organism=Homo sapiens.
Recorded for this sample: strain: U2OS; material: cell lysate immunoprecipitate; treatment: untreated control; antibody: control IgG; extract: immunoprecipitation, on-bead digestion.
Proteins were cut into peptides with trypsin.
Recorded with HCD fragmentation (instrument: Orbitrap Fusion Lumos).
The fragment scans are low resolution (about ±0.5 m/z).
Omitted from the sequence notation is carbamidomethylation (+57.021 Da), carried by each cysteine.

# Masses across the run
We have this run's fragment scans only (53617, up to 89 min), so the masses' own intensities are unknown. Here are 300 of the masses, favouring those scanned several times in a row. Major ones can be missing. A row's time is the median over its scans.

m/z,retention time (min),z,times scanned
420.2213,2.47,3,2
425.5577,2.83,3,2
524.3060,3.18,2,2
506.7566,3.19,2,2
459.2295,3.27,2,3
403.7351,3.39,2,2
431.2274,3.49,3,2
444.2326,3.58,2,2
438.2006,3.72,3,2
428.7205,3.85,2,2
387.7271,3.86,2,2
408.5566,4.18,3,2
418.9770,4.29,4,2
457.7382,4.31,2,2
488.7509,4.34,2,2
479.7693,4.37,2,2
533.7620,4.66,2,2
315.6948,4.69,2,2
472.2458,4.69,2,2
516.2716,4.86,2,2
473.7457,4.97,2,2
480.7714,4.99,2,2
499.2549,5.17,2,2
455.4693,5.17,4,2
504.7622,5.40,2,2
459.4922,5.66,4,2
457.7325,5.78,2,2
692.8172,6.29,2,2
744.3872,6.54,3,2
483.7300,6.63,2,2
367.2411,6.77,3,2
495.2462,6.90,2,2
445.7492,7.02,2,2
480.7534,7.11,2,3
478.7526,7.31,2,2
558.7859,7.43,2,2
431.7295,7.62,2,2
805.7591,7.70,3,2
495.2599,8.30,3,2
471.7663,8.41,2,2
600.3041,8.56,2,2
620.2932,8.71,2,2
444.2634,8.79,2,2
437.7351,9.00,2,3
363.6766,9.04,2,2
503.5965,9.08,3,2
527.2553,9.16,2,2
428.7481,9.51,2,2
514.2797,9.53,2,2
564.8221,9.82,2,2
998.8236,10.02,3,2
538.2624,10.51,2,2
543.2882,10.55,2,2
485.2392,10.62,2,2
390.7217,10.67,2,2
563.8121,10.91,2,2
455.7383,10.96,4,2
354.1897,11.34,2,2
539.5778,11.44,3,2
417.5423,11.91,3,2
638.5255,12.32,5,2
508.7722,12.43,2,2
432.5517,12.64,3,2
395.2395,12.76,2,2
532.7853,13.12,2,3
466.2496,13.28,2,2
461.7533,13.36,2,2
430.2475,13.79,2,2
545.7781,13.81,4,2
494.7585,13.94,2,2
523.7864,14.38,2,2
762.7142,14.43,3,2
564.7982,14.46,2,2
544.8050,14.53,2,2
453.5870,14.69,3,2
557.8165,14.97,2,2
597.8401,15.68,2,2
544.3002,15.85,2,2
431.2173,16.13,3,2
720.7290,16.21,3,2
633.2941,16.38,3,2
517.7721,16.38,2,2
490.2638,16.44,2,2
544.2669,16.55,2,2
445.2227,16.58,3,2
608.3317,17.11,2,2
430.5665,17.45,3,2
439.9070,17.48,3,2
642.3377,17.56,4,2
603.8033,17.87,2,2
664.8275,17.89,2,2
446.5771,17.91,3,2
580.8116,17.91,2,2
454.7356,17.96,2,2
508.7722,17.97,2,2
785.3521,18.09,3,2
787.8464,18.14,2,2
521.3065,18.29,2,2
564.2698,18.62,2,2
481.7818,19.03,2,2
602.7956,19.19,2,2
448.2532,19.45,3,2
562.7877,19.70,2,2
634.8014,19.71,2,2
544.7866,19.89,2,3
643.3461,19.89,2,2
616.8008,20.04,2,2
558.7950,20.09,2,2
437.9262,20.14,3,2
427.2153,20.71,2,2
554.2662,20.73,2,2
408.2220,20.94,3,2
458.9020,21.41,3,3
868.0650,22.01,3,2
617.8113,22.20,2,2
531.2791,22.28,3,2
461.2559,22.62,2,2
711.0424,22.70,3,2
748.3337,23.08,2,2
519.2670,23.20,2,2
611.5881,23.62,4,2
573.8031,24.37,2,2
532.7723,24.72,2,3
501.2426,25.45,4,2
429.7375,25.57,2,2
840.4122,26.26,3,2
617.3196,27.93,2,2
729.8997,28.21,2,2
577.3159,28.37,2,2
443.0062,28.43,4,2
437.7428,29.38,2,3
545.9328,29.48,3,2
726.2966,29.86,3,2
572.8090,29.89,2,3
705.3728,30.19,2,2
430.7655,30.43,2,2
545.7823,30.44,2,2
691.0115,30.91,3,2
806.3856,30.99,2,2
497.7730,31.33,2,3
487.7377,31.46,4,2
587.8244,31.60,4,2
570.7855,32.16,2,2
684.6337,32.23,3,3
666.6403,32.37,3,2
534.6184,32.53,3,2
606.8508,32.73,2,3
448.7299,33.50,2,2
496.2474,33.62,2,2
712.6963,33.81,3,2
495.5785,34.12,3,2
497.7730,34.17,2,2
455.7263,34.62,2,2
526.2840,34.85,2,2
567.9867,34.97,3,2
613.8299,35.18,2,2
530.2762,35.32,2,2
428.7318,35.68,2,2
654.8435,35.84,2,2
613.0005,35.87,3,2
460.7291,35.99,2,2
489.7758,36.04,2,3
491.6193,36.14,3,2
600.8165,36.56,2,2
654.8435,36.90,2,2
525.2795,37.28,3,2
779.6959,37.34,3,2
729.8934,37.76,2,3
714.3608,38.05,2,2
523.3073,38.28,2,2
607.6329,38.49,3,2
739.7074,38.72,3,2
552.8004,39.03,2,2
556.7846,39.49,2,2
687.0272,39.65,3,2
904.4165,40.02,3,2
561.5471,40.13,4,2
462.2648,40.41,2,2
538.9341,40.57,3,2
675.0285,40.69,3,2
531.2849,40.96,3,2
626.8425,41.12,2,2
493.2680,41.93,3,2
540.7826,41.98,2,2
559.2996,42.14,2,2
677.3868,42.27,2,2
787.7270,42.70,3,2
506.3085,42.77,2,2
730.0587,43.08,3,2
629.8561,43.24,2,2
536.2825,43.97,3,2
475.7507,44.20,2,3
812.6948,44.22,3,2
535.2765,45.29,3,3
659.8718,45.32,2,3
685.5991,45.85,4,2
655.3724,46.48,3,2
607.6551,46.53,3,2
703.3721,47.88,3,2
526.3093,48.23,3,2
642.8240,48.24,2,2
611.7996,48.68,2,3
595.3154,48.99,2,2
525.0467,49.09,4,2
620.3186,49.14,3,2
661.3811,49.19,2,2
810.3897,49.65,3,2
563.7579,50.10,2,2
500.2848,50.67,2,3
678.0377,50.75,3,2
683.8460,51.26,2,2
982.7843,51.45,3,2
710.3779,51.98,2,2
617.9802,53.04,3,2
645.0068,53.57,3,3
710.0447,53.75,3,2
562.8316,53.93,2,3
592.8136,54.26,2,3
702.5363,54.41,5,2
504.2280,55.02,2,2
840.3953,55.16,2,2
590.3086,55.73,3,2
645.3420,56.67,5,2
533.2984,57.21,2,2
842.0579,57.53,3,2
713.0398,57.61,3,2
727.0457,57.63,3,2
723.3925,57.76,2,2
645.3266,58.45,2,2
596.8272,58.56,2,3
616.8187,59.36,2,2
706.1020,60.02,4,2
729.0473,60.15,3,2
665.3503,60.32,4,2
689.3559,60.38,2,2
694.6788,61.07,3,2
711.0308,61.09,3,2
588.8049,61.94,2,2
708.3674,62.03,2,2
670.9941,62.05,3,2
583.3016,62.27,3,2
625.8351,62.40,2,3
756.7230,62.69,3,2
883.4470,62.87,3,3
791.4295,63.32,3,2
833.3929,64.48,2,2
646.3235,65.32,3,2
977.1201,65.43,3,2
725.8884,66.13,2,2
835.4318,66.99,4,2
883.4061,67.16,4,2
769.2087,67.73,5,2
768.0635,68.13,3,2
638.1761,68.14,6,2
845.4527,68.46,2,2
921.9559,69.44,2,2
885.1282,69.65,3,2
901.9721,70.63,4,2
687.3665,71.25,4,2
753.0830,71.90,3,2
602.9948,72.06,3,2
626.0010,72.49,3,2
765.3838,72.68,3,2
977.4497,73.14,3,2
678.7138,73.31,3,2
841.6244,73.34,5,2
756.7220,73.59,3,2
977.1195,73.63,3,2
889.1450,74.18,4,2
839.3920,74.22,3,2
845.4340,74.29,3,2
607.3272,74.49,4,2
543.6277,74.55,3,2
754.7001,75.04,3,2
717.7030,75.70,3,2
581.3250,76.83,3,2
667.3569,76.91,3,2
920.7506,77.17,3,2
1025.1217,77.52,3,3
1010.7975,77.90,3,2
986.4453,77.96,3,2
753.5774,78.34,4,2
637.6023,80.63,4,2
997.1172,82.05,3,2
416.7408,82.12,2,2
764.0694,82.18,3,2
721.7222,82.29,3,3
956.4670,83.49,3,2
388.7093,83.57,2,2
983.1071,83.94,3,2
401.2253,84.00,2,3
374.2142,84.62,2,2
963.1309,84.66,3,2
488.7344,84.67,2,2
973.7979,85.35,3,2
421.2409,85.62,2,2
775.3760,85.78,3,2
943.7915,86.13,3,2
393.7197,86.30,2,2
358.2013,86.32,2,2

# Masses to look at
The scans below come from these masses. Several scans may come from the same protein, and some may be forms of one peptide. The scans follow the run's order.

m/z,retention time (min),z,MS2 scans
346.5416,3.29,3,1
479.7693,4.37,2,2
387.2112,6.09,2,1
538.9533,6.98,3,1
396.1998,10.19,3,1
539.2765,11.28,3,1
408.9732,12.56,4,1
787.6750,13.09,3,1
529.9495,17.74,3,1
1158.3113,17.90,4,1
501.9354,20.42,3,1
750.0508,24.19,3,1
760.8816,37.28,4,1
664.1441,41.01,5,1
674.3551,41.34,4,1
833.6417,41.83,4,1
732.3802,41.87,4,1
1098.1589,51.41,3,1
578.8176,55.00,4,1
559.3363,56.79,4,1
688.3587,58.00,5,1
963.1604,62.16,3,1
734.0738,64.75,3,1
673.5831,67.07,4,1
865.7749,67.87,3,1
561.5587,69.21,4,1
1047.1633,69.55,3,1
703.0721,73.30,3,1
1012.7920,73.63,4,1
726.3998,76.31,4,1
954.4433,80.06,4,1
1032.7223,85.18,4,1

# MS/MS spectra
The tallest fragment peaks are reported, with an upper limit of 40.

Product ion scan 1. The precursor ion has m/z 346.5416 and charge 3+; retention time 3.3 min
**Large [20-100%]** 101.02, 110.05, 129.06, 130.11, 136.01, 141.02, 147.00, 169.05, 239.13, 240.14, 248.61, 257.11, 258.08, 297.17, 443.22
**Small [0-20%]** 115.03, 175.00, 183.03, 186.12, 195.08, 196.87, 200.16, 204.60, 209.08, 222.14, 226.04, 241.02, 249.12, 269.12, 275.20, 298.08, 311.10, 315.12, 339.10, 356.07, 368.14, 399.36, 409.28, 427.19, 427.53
Ranked matches:
* APAQKVPAQK 0.99
Protein: Large ribosomal subunit protein eL14 (RPL14, P50914)
Fragment annotation:
y1-H2O: 129.06
a2: 141.02
y1: 147.00
b2: 169.05
b3-H2O or y4++: 222.14
b3: 240.14
b5++: 248.61
y2-H2O: 257.11
y2: 275.20
b4: 368.14
y4: 443.22

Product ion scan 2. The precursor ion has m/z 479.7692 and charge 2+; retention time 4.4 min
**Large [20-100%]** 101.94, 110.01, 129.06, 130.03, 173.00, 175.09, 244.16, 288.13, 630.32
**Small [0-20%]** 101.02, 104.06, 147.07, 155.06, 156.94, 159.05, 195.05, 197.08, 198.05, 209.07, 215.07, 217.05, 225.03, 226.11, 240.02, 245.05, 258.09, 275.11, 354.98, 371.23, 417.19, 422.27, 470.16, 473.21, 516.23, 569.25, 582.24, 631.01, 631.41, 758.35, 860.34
Ranked matches:
* AEKNVELR 0.90
* GADELGLRK 0.05
Fragment annotation (top candidate):
a2: 173.00
y1: 175.09
y2: 288.13
y3: 417.19
y4: 516.23
y5: 630.32
y6: 758.35

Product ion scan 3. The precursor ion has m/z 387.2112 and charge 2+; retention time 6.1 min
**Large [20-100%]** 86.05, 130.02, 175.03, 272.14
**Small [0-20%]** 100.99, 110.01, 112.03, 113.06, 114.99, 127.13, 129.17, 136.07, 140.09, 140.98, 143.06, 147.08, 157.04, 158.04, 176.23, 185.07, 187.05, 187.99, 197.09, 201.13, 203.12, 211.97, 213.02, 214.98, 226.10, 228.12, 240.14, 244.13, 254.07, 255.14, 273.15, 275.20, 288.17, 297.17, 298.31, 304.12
Ranked matches: no reliable match

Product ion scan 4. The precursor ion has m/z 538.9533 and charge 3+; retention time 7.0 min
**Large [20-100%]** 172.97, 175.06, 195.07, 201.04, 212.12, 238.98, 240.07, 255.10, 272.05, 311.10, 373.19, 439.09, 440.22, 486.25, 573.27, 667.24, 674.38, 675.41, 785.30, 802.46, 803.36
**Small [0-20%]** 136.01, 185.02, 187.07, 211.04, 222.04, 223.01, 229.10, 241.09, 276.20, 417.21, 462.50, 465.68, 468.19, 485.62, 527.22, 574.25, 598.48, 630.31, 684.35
Ranked matches:
* QQAEVEKQTSLTPR 0.99
Protein: ATP-dependent clpX-like chaperone, mitochondrial (CLPX, O76031)
Fragment annotation:
y1: 175.06
y3++: 187.07
a2: 229.10
b2-H2O: 238.98
b2-NH3: 240.07
y2-NH3: 255.10
y2: 272.05
y8+++ or b3-NH3: 311.10
y3: 373.19
b4-H2O: 439.09
y8++: 465.68
y4: 486.25
y5: 573.27
y5 isotope: 574.25
b6-H2O: 667.24
y6: 674.38
y6 isotope: 675.41
y7: 802.46
y7 isotope: 803.36

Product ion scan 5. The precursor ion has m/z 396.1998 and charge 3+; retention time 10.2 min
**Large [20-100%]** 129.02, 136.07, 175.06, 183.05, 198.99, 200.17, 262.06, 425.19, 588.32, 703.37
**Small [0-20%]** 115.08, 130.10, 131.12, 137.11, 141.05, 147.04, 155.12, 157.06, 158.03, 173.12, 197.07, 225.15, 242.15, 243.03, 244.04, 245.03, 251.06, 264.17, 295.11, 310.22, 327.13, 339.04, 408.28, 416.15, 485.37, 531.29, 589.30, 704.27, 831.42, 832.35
Ranked matches:
* GANLKDYYSR 0.99
Protein: ATP-dependent RNA helicase A (DHX9, Q08211)
Fragment annotation:
b2: 129.02
imm Y: 136.07
y1-H2O: 157.06
y1: 175.06
b3-H2O: 225.15
y2: 262.06
y6++: 416.15
y3: 425.19
y4: 588.32
y4 isotope: 589.30
y5: 703.37
y5 isotope: 704.27
y6: 831.42

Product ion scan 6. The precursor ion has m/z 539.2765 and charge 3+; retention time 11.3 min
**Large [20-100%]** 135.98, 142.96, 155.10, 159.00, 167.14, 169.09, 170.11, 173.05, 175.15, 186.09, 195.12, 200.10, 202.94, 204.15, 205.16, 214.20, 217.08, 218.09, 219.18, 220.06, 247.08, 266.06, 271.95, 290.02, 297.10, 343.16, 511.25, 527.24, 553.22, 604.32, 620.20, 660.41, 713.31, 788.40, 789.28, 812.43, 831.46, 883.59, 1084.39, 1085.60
Ranked matches:
* AASDSVPAKPATWEGK selected as M+1 0.80
* something unlisted 0.20
Protein: Putative Polycomb group protein ASXL2 (ASXL2, Q76L83), if the peptide is right
Fragment annotation:
b2: 142.96
imm W: 159.00
y3++: 167.14
b4++: 173.05
y2-H2O: 186.09
y2: 204.15
y5: 620.20
y7: 788.40
y7 isotope: 789.28
y10: 1084.39

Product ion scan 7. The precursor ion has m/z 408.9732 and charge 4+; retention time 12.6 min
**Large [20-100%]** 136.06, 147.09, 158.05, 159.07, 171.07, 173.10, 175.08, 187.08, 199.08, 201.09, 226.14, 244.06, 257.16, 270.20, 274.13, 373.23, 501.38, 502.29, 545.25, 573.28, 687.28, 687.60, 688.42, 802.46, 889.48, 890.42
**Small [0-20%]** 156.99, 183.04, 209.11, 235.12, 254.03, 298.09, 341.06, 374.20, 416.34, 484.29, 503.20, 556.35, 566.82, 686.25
Ranked matches:
* VSSINDKSDWKVVR 0.99
Protein: Unconventional myosin-Ic (MYO1C, O00159)
Fragment annotation:
y1-NH3: 158.05
imm W: 159.07
y1: 175.08
b2: 187.08
y2-NH3: 257.16
y2 or b3: 274.13
y3: 373.23
y3 isotope: 374.20
b8++ or y10+++: 416.34
y4-NH3 or b5-NH3: 484.29
y4: 501.38
y9++ or b10++: 566.82
y5: 687.28
y6: 802.46
y7: 889.48
y7 isotope: 890.42

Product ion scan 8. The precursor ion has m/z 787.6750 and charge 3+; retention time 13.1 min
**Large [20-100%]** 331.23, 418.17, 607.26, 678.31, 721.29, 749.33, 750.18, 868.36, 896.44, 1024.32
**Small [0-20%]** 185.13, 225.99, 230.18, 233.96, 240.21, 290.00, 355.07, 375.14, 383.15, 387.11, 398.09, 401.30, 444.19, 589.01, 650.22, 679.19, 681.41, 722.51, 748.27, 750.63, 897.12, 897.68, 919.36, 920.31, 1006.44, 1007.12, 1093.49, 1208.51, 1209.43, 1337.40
Ranked matches:
* RTEGYAAFQEDSSGDEAESPSK 0.99
Protein: RalA-binding protein 1 (RALBP1, Q15311)
Fragment annotation:
a2: 230.18
b2-H2O: 240.21
y3: 331.23
b7++: 375.14
b3: 387.11
y4: 418.17
b4: 444.19
b5: 607.26
b6 or b12++: 678.31
b7: 749.33
b7 isotope: 750.18
b14++: 750.63
a8: 868.36
b8: 896.44
y9: 919.36
y9 isotope: 920.31
y10: 1006.44
b19-H2O++: 1007.12
b9: 1024.32
y11: 1093.49
y12: 1208.51
y12 isotope: 1209.43
y13: 1337.40

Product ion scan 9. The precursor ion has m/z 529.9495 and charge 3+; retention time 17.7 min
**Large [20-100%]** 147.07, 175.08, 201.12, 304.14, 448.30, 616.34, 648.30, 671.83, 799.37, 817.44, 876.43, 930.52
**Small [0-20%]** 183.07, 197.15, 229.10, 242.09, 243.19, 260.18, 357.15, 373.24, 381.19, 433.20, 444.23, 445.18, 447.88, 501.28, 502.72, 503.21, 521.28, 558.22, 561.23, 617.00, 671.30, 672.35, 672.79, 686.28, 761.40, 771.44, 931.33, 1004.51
Ranked matches:
* DLQGGIKDLSKEER 0.99
Protein: RalA-binding protein 1 (RALBP1, Q15311)
Fragment annotation:
y1: 175.08
a2: 201.12
b2: 229.10
y2: 304.14
b3: 357.15
y9+++: 373.24
y6++: 381.19
y3: 433.20
y8++: 502.72
y4: 561.23
y11++: 616.34
y5: 648.30
y12-H2O++: 671.30
y6: 761.40
y7: 876.43
y8: 1004.51

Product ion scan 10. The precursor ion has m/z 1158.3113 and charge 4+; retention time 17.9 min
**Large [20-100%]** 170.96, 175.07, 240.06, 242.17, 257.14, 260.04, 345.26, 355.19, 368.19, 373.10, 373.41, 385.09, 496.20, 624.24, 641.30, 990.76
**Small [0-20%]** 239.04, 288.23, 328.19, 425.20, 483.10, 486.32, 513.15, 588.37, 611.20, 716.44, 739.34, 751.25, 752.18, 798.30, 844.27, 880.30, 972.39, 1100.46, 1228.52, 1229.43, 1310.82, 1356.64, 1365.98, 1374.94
Ranked matches:
* STAILPEQQQQQQQQQQQQQQQQQQQQQQQQQQYHIR selected as M+1 0.60
* something unlisted 0.40
Protein: Mediator of RNA polymerase II transcription subunit 12 (MED12, Q93074), if the peptide is right
Fragment annotation:
b2-H2O: 170.96
y1: 175.07
b3-H2O: 242.17
b3: 260.04
y2: 288.23
b4-H2O: 355.19
b4: 373.10
y3: 425.20
b5: 486.32
y4: 588.37
y5: 716.44
y6: 844.27
y7: 972.39
y8: 1100.46
y9: 1228.52
y9 isotope: 1229.43
y10: 1356.64

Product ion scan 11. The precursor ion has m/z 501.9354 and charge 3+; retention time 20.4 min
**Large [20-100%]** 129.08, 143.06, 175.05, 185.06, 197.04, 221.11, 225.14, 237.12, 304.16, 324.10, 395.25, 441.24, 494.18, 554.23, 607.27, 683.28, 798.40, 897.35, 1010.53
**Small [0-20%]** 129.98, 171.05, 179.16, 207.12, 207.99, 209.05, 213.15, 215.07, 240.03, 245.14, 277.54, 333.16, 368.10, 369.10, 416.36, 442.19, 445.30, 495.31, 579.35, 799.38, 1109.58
Ranked matches:
* GISHVIVDEIHER 0.99
Protein: ATP-dependent RNA helicase A (DHX9, Q08211)
Fragment annotation:
a2: 143.06
b2: 171.05
y1: 175.05
y3++: 221.11
b3-H2O: 240.03
y4++: 277.54
y2 or b6++: 304.16
b4: 395.25
y10+++: 416.36
y3: 441.24
y3 isotope: 442.19
y11+++: 445.30
b5: 494.18
b5 isotope: 495.31
y4: 554.23
b6: 607.27
y5: 683.28
y6: 798.40
y6 isotope: 799.38
y7: 897.35
y8: 1010.53
y9: 1109.58

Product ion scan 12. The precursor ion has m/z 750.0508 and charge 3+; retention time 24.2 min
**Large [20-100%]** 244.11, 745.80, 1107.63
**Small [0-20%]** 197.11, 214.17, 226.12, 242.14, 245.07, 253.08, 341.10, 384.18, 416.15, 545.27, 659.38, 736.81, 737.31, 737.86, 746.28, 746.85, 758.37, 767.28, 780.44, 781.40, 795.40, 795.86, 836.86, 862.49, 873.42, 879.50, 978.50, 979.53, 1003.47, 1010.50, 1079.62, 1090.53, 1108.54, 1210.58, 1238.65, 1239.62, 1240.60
Ranked matches:
* QLVARPDVVEMHDVTAQDPK 0.99
Protein: Splicing factor 3B subunit 2 (SF3B2, Q13435)
Fragment annotation:
a2: 214.17
y2-H2O: 226.12
b2: 242.14
y2: 244.11
b10-H2O++: 545.27
y6: 659.38
b13-NH3++ or b13-H2O++: 737.31
b13++: 745.80
y7: 758.37
b7: 780.44
b7 isotope: 781.40
b14++: 795.86
b15-H2O++: 836.86
b8-NH3: 862.49
y8: 873.42
b8: 879.50
b9: 978.50
b9 isotope: 979.53
y9: 1010.50
b10-NH3: 1090.53
b10: 1107.63
b10 isotope: 1108.54
b11: 1238.65
b11 isotope: 1239.62

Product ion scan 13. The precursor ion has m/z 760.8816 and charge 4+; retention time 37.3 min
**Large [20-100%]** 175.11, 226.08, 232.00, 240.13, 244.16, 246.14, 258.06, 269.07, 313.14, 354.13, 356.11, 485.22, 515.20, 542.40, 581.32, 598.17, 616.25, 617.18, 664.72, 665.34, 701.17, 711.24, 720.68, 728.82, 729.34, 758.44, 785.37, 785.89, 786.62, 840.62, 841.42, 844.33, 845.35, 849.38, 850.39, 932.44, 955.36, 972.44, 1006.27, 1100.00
Ranked matches:
* ERTQTLDQENQQLQDQLRDAQQQVK 0.90
Protein: Kinesin-like protein KIFC1 (KIFC1, Q9BW19)
Fragment annotation:
y2: 246.14
a2: 258.06
b2-NH3: 269.07
y3-H2O or b6-H2O++: 356.11
y4-NH3: 485.22
b4: 515.20
b5: 616.25
b5 isotope: 617.18
y11++: 664.72
b6-H2O: 711.24
y12++: 728.82
b6: 729.34
y13++: 785.37
y14-H2O++: 840.62
b7: 844.33
b7 isotope: 845.35
y14++: 849.38
b23+++: 932.44
b8-NH3 or y8-NH3: 955.36
y8 or b8: 972.44

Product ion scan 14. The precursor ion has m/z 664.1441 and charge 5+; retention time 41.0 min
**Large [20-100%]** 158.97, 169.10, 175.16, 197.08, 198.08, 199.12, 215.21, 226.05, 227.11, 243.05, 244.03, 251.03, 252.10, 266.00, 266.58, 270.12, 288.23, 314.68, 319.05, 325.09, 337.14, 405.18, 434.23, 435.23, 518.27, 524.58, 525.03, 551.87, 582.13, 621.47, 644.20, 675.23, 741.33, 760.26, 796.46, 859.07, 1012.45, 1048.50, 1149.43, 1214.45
Ranked matches:
* HAQPPPIPVQNDPELYEKLTSSNEINKEK selected as M+1 0.90
Protein: SR-related and CTD-associated factor 8 (SCAF8, Q9UPN6)
Fragment annotation:
b3++: 169.10
b5++: 266.00
b6++: 314.68
b3: 337.14
b4: 434.23
y4: 518.27
y9++ or b10-H2O++: 524.58
b7: 741.33
y6: 760.26
y22+++: 859.07
y9: 1048.50
y10: 1149.43

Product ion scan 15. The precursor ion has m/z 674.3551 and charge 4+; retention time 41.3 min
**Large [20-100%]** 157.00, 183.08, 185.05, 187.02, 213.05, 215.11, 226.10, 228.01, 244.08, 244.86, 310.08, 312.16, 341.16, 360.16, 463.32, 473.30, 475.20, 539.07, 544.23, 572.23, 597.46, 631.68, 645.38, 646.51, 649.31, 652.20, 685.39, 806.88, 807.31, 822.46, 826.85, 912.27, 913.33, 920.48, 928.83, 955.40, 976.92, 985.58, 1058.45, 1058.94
Ranked matches:
* LGPPDVYPQDPKQKEDELTALNVK 0.90
Protein: Mediator of RNA polymerase II transcription subunit 12 (MED12, Q93074)
Fragment annotation:
y3: 360.16
y12+++: 463.32
y4: 473.30
y5: 544.23
y6: 645.38
y14++: 807.31
y16++: 928.83
y17++: 976.92
y18++: 1058.45

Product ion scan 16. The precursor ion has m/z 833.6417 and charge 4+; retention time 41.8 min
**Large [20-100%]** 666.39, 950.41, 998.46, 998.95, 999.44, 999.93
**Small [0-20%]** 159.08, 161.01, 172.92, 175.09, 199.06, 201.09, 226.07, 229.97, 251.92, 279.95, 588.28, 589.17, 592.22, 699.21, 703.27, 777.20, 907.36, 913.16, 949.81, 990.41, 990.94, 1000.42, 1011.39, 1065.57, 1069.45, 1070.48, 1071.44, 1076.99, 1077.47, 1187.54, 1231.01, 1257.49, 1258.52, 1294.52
Ranked matches:
* AENNSEVGASGYGVPGPTWDRGANLKDYYSR selected as M+1 0.75
* AENNSEVGASGYGVPGPTWDRGAN[Deamidated]LKDYYSR 0.15
Protein: ATP-dependent RNA helicase A (DHX9, Q08211)
Fragment annotation (top candidate):
imm W: 159.08
y1: 175.09
b2: 201.09
y4: 588.28
y4 isotope: 589.17
y17+++: 666.39
y18+++: 699.21
y5: 703.27
y16++: 950.41
y17++: 998.95
y19++: 1076.99
y24++: 1294.52

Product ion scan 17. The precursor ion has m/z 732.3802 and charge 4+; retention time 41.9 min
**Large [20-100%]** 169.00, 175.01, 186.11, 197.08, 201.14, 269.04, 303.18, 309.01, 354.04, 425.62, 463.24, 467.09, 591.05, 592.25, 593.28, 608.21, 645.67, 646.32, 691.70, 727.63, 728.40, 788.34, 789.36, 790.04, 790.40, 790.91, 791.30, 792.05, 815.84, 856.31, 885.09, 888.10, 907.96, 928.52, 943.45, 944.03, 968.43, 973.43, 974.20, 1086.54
Ranked matches:
* QGANINEIRQMSGAQIKIANPVEGSSGR selected as M+1 0.90
Protein: Poly(rC)-binding protein 1 (PCBP1, Q15365)
Fragment annotation:
y1: 175.01
b2: 186.11
y5: 463.24
y6: 592.25
y6 isotope: 593.28
precursor-H2O++++: 727.63
y14++: 728.40
y8: 788.34
b16++: 856.31
y10: 973.43
y11: 1086.54

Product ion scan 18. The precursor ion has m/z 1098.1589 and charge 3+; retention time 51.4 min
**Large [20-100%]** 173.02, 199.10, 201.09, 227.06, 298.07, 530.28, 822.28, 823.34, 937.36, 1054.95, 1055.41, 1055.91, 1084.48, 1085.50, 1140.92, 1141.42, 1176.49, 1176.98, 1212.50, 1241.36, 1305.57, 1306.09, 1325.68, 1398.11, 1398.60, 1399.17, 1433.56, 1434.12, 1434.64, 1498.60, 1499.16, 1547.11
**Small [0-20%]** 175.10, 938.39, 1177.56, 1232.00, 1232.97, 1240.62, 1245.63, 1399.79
Ranked matches:
* AEPEAGEEQAGDDRDSGGPVLQFDYEAVANR 0.99
Protein: Ribosomal RNA processing protein 1 homolog A (RRP1, P56182)
Fragment annotation:
a2: 173.02
y1: 175.10
b2: 201.09
b3: 298.07
y5: 530.28
y7: 822.28
y7 isotope: 823.34
y8: 937.36
y8 isotope: 938.39
y19++: 1055.41
y9: 1084.48
y9 isotope: 1085.50
y21++: 1141.42
y22++: 1176.49
y10: 1212.50
y23-NH3++ or y23-H2O++: 1232.00
y23++: 1240.62
y24++: 1305.57
y11: 1325.68
y26++: 1398.60
y27++: 1434.12
y28++: 1498.60
y29++: 1547.11

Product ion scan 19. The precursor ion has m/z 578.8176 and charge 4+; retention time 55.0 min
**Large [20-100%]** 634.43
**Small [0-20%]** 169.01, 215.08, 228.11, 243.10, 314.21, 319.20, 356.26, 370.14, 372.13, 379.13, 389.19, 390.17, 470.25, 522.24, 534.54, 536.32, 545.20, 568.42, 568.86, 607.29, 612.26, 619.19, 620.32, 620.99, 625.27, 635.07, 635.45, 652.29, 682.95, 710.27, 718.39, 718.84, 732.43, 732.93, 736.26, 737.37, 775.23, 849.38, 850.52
Ranked matches:
* GGAVRDRLLQSNPVLEAFGNAK 0.90
Protein: Unconventional myosin-Ic (MYO1C, O00159)
Fragment annotation:
y3-H2O: 314.21
y4-NH3: 372.13
y4: 389.19
y5: 536.32
y6: 607.29
b12++: 634.43
b13++: 682.95
y7-H2O: 718.39
b14++: 732.43
y7: 736.26
y7 isotope: 737.37
y8: 849.38

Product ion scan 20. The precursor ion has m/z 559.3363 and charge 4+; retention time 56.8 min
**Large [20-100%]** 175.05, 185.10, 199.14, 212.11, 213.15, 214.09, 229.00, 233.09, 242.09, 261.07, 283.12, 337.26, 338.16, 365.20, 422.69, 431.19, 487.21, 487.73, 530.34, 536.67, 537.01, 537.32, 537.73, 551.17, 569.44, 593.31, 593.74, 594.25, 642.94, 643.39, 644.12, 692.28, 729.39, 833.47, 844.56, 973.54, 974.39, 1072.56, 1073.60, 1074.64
Ranked matches:
* QLLLTPNAVVIVEDAKVKQR 0.99
Protein: Unconventional myosin-Ic (MYO1C, O00159)
Fragment annotation:
y1: 175.05
b2: 242.09
y6++: 365.20
y3: 431.19
y4: 530.34
b5: 569.44
y10++: 593.31
y11++: 642.94
y12++: 692.28
y6: 729.39
y15++ or b8-H2O: 833.47
y7: 844.56
y8: 973.54
y9: 1072.56

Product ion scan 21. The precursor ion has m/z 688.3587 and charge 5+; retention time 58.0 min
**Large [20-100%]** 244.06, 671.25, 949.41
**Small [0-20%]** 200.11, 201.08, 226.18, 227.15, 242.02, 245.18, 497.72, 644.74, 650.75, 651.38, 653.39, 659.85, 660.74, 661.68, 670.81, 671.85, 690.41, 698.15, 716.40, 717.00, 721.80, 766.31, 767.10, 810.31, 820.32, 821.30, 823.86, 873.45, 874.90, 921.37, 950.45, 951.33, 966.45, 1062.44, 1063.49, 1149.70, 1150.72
Ranked matches:
* MNRFTVAELKQLVARPDVVEMHDVTAQDPK 0.90
Protein: Splicing factor 3B subunit 2 (SF3B2, Q13435)
Fragment annotation:
y2-H2O: 226.18
y2: 244.06
b11++: 659.85
b18+++: 690.41
b12++: 716.40
b13++ or b20+++: 766.31
b21+++: 810.31
b7: 820.32
y8: 873.45
b8: 949.41
b8 isotope: 950.45
b9: 1062.44
b9 isotope: 1063.49

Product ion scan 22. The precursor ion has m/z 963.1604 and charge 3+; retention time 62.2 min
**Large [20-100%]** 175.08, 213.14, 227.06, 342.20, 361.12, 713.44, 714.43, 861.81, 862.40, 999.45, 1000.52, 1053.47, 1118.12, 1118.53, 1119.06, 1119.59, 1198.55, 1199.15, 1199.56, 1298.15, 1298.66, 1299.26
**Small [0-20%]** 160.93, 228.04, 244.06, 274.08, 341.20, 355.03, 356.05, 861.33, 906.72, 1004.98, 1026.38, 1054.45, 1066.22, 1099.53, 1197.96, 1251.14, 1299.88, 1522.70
Ranked matches:
* YKSLCPETWPTWAGRPQDGVAVLVR selected as M+1 0.35
* something unlisted 0.65
Protein: Unconventional myosin-Ic (MYO1C, O00159), if the peptide is right
Fragment annotation:
y1: 175.08
y2: 274.08
b3-H2O: 361.12
y7: 713.44
y7 isotope: 714.43
y16++: 861.81
y18++: 1004.98
y10: 1053.47
y10 isotope: 1054.45
y20++: 1118.53
y21++: 1198.55
y23++: 1298.66

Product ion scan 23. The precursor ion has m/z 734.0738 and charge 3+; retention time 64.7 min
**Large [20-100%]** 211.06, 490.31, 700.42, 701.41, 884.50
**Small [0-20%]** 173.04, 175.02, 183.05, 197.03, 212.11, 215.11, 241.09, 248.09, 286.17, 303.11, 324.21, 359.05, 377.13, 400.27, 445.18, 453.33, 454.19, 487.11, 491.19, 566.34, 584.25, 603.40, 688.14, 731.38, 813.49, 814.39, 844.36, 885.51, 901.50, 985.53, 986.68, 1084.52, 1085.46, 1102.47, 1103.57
Ranked matches:
* TGEREARPSRMEVVSILLR selected as M+1 0.45
* something unlisted 0.55
Protein: Pleckstrin homology domain-containing family H member 1 (PLEKHH1, Q9ULM0), if the peptide is right
Fragment annotation:
y1: 175.02
y6 or y12++: 700.42

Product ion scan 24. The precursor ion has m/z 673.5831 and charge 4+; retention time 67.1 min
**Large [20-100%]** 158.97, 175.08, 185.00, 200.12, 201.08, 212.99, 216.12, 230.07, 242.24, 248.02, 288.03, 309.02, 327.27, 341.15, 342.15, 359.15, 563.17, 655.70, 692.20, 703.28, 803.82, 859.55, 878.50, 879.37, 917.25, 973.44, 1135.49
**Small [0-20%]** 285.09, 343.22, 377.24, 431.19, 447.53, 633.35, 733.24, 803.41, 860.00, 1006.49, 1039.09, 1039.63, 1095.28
Ranked matches:
* SAETNIDQDINNLKEKWESVETK 0.99
Protein: Dystonin (DST, Q03001)
Fragment annotation:
y2-H2O: 230.07
y2: 248.02
b3: 288.03
y3-H2O: 359.15
y3: 377.24
y5: 563.17
y6: 692.20
a7: 703.28
y13++: 803.41
y14++: 859.55
y7: 878.50
y15++: 917.25
y8: 1006.49
y18++: 1095.28
y9: 1135.49

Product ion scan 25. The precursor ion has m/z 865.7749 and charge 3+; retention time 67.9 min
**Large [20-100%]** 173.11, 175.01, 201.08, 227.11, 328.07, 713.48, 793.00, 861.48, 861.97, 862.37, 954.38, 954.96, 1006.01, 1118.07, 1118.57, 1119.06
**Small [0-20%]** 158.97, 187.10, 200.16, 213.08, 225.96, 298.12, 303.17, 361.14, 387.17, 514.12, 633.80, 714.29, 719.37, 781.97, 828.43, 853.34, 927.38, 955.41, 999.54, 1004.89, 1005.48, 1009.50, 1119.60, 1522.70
Ranked matches:
* SLCPETWPTWAGRPQDGVAVLVR 0.90
Protein: Unconventional myosin-Ic (MYO1C, O00159)
Fragment annotation:
imm W: 158.97
a2: 173.11
y1: 175.01
b2: 201.08
b3: 361.14
y3: 387.17
y12++: 633.80
y7: 713.48
y7 isotope: 714.29
y8: 828.43
y16++: 861.48
y17++: 954.38
y18++: 1005.48
y20++: 1118.07

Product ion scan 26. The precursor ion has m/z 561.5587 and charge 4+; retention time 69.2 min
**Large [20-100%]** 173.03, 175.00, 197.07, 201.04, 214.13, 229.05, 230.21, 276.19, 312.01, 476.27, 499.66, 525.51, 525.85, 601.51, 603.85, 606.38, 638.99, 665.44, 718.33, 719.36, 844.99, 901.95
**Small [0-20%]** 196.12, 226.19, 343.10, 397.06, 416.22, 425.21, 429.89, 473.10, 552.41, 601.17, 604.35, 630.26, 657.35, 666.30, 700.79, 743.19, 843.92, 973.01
Ranked matches:
* QLSLLDSRWEALLNKAETR 0.99
Protein: Dystonin (DST, Q03001)
Fragment annotation:
y1: 175.00
a2: 214.13
y2: 276.19
b3-NH3: 312.01
y7++: 416.22
b4-NH3: 425.21
y4: 476.27
y13+++: 525.51
y15+++: 601.51
y5: 604.35
y16+++: 638.99
y6: 718.33
y6 isotope: 719.36
y14++: 844.99
y15++: 901.95

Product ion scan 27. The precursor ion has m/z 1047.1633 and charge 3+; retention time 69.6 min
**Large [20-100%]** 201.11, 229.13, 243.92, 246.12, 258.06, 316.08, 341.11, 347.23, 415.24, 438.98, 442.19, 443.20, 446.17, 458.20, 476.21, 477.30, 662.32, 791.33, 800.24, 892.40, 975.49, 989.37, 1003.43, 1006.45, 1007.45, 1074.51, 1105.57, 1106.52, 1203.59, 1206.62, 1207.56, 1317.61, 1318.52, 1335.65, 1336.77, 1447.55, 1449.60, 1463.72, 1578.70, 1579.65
Ranked matches:
* VKVDDLEGFAEGGMIDQETVNTEWETVK 0.99
Protein: SR-related and CTD-associated factor 8 (SCAF8, Q9UPN6)
Fragment annotation:
y2-NH3: 229.13
y2: 246.12
y3: 347.23
b4: 442.19
y4: 476.21
y5: 662.32
y6: 791.33
y7: 892.40
a9: 975.49
y8-NH3: 989.37
b9: 1003.43
y8: 1006.45
y8 isotope: 1007.45
b10: 1074.51
y9: 1105.57
y9 isotope: 1106.52
b11: 1203.59
y10: 1206.62
b13: 1317.61
b13 isotope: 1318.52
y11: 1335.65
y11 isotope: 1336.77
b26++: 1447.55
y12: 1463.72
y13: 1578.70
y13 isotope: 1579.65

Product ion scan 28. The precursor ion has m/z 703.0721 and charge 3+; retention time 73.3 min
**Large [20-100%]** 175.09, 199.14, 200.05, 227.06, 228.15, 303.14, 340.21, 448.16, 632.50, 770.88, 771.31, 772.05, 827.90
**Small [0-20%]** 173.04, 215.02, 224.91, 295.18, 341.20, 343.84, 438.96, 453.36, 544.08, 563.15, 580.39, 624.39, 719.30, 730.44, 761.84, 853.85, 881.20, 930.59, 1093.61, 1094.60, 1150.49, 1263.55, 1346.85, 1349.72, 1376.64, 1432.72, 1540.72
Ranked matches:
* LLLLLPEVDRQVGPDGLMK selected as M+1 0.90
Protein: Putative Polycomb group protein ASXL2 (ASXL2, Q76L83)
Fragment annotation:
a2: 199.14
y4++: 224.91
b2: 227.06
b3: 340.21
y12+++: 438.96
y4: 448.16
b4: 453.36
y5: 563.15
y14-H2O++: 761.84
y14++: 770.88
y15++: 827.90
y14: 1540.72

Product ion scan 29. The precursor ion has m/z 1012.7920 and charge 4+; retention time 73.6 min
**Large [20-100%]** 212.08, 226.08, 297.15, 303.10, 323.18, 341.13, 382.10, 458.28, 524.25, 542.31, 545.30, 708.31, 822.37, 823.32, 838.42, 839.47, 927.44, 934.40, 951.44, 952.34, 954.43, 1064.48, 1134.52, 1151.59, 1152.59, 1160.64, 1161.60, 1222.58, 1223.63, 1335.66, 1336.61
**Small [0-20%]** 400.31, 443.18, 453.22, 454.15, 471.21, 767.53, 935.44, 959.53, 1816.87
Ranked matches:
* VKATAAPAGAPPQPQDLEFTKLPN[Deamidated]GLVIASLENYSPVSR 0.75
* VKATAAPAGAPPQPQDLEFTKLPNGLVIASLENYSPVSR selected as M+1 0.10
* something unlisted 0.15
Protein: Cytochrome b-c1 complex subunit 2, mitochondrial (UQCRC2, P22695)
Fragment annotation (top candidate):
b4: 400.31
b5-H2O: 453.22
y4: 458.28
b5: 471.21
b6-H2O: 524.25
b6: 542.31
y5: 545.30
y6: 708.31
b9: 767.53
y7: 822.37
y7 isotope: 823.32
b10: 838.42
b10 isotope: 839.47
y8-NH3: 934.40
y8: 951.44
y8 isotope: 952.34
y9: 1064.48
y10-NH3: 1134.52
y10: 1151.59
y10 isotope: 1152.59
b13: 1160.64
b13 isotope: 1161.60
y11: 1222.58
y11 isotope: 1223.63
y12: 1335.66
y12 isotope: 1336.61
y17: 1816.87

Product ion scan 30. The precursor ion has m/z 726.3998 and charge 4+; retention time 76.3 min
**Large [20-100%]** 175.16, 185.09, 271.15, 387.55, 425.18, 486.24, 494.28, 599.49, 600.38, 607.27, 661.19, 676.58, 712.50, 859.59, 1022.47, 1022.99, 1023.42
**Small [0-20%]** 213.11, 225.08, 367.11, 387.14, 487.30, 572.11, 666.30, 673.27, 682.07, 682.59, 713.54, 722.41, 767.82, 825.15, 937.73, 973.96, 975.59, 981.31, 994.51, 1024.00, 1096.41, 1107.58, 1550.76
Compared with scan 11, this peptide measures about 1398.79 Da heavier. The peaks in common include scan 11's b5, b6 and y1.
Ranked matches:
* GISHVIVDEIHERDINTDFLLVVLR 0.90
Protein: ATP-dependent RNA helicase A (DHX9, Q08211)
Fragment annotation:
y1: 175.16
y2-NH3: 271.15
a4: 367.11
y3: 387.14
y4: 486.24
y4 isotope: 487.30
b5: 494.28
b15+++: 572.11
y5: 599.49
y5 isotope: 600.38
b6: 607.27
b18+++: 682.07
y6: 712.50
y6 isotope: 713.54
y7: 859.59
b18++: 1022.47
b19++: 1096.41

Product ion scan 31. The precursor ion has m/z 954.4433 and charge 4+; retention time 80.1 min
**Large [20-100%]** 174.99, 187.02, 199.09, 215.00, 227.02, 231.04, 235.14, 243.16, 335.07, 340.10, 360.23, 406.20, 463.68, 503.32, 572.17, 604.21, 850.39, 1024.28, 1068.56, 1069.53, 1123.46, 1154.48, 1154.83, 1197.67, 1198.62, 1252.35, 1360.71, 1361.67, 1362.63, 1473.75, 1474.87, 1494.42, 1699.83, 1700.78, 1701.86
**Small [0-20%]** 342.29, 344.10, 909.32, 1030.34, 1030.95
Ranked matches:
* SRGSDS[Phospho]PAADVEIEYVTEEPEIYEPNFIFFKR 0.75
* SRGS[Phospho]DSPAADVEIEYVTEEPEIYEPNFIFFKR 0.05
* S[Phospho]RGSDSPAADVEIEYVTEEPEIYEPNFIFFKR 0.05
* something unlisted 0.15
Protein: Splicing factor 3B subunit 2 (SF3B2, Q13435)
Fragment annotation (top candidate):
y1: 174.99
b2-NH3: 227.02
b5-H2O++: 243.16
b7-H3PO4++: 335.07
a4: 360.23
b9-H3PO4++: 406.20
b10-H3PO4++: 463.68
b5: 503.32
b6-H3PO4: 572.17
y13++: 850.39
b9: 909.32
b10: 1024.28
y16++: 1030.34
y8: 1068.56
b11: 1123.46
b12-H3PO4: 1154.48
y9: 1197.67
y9 isotope: 1198.62
b12: 1252.35
y10: 1360.71
y10 isotope: 1361.67
y11: 1473.75
b14: 1494.42
y13: 1699.83
y13 isotope: 1700.78

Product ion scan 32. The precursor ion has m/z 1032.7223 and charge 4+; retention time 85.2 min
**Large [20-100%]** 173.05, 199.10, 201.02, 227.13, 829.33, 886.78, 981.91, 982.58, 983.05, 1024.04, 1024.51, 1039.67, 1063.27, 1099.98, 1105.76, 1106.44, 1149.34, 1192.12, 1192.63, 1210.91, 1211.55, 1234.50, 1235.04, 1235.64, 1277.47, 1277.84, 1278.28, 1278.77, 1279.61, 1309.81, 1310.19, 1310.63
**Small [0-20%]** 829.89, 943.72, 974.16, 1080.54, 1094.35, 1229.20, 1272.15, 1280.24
Ranked matches:
* AEPEAGEEQAGDDRDSGGPVLQFDYEAVANRLFEMASR selected as M+1 0.35
* something unlisted 0.65
Protein: Ribosomal RNA processing protein 1 homolog A (RRP1, P56182), if the peptide is right
Fragment annotation:
a2: 173.05
b2: 201.02
b18++ or y15++: 886.78
y25+++: 943.72
y26+++: 981.91
y17++: 1024.04
y29+++: 1063.27
y18++: 1080.54
y9-NH3: 1106.44
y33+++: 1210.91
y34+++: 1234.50
y35+++: 1277.47
y36+++: 1309.81

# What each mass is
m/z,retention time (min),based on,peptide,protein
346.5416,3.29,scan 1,APAQKVPAQK,RPL14
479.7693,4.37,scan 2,AEKNVELR,-
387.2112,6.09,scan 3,not assigned,-
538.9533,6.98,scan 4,QQAEVEKQTSLTPR,CLPX
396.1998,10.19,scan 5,GANLKDYYSR,DHX9
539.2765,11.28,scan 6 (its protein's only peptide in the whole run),AASDSVPAKPATWEGK selected as M+1 (uncertain),"ASXL2, if the peptide is right (rests on one peptide)"
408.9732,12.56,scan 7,VSSINDKSDWKVVR,MYO1C
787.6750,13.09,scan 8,RTEGYAAFQEDSSGDEAESPSK,RALBP1
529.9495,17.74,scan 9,DLQGGIKDLSKEER,RALBP1
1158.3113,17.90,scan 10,STAILPEQQQQQQQQQQQQQQQQQQQQQQQQQQYHIR selected as M+1 (uncertain),"MED12, if the peptide is right"
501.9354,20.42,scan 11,GISHVIVDEIHER,DHX9
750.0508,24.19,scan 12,QLVARPDVVEMHDVTAQDPK,SF3B2
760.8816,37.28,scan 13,ERTQTLDQENQQLQDQLRDAQQQVK,KIFC1
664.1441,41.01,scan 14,HAQPPPIPVQNDPELYEKLTSSNEINKEK selected as M+1,SCAF8
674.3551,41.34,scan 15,LGPPDVYPQDPKQKEDELTALNVK,MED12
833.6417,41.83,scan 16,AENNSEVGASGYGVPGPTWDRGANLKDYYSR selected as M+1 (uncertain),DHX9
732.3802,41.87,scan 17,QGANINEIRQMSGAQIKIANPVEGSSGR selected as M+1,PCBP1
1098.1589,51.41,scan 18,AEPEAGEEQAGDDRDSGGPVLQFDYEAVANR,RRP1
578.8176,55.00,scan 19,GGAVRDRLLQSNPVLEAFGNAK,MYO1C
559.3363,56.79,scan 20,QLLLTPNAVVIVEDAKVKQR,MYO1C
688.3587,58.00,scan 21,MNRFTVAELKQLVARPDVVEMHDVTAQDPK,SF3B2
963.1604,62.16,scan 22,YKSLCPETWPTWAGRPQDGVAVLVR selected as M+1 (only a guess),"MYO1C, if the peptide is right"
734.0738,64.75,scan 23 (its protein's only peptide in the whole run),TGEREARPSRMEVVSILLR selected as M+1 (only a guess),"PLEKHH1, if the peptide is right (rests on one peptide)"
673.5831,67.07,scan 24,SAETNIDQDINNLKEKWESVETK,DST
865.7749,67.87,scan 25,SLCPETWPTWAGRPQDGVAVLVR,MYO1C
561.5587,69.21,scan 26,QLSLLDSRWEALLNKAETR,DST
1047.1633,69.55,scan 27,VKVDDLEGFAEGGMIDQETVNTEWETVK,SCAF8
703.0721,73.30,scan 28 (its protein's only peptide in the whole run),LLLLLPEVDRQVGPDGLMK selected as M+1,ASXL2 (rests on one peptide)
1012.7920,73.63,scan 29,VKATAAPAGAPPQPQDLEFTKLPN[Deamidated]GLVIASLENYSPVSR (modification uncertain),UQCRC2
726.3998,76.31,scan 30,GISHVIVDEIHERDINTDFLLVVLR,DHX9
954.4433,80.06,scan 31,SRGSDS[Phospho]PAADVEIEYVTEEPEIYEPNFIFFKR (site uncertain),SF3B2
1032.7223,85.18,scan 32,AEPEAGEEQAGDDRDSGGPVLQFDYEAVANRLFEMASR selected as M+1 (only a guess),"RRP1, if the peptide is right"

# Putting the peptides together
- Scans 5, 11, 16 and 30: 4 peptides of ATP-dependent RNA helicase A (DHX9, Q08211). These scans cover residues 121-151 and 504-528 of its 1270 residues.
- Scans 7, 19, 20 and 25: 4 peptides of Unconventional myosin-Ic (MYO1C, O00159). These scans cover residues 167-188, 275-288, 677-699 and 939-958 of its 1063 residues. Scan 22 may belong here too.
- Scans 8 and 9: 2 peptides of RalA-binding protein 1 (RALBP1, Q15311). These scans cover residues 81-102 and 415-428 of its 655 residues.
- Scans 12, 21 and 31: 3 peptides of Splicing factor 3B subunit 2 (SF3B2, Q13435). These scans cover residues 357-388 and 457-486 of its 895 residues.
- Scans 14 and 27: 2 peptides of SR-related and CTD-associated factor 8 (SCAF8, Q9UPN6). These scans cover residues 576-603 and 1222-1250 of its 1271 residues.
- Scans 24 and 26: 2 peptides of Dystonin (DST, Q03001). These scans cover residues 5474-5492 and 6560-6582 of its 7570 residues.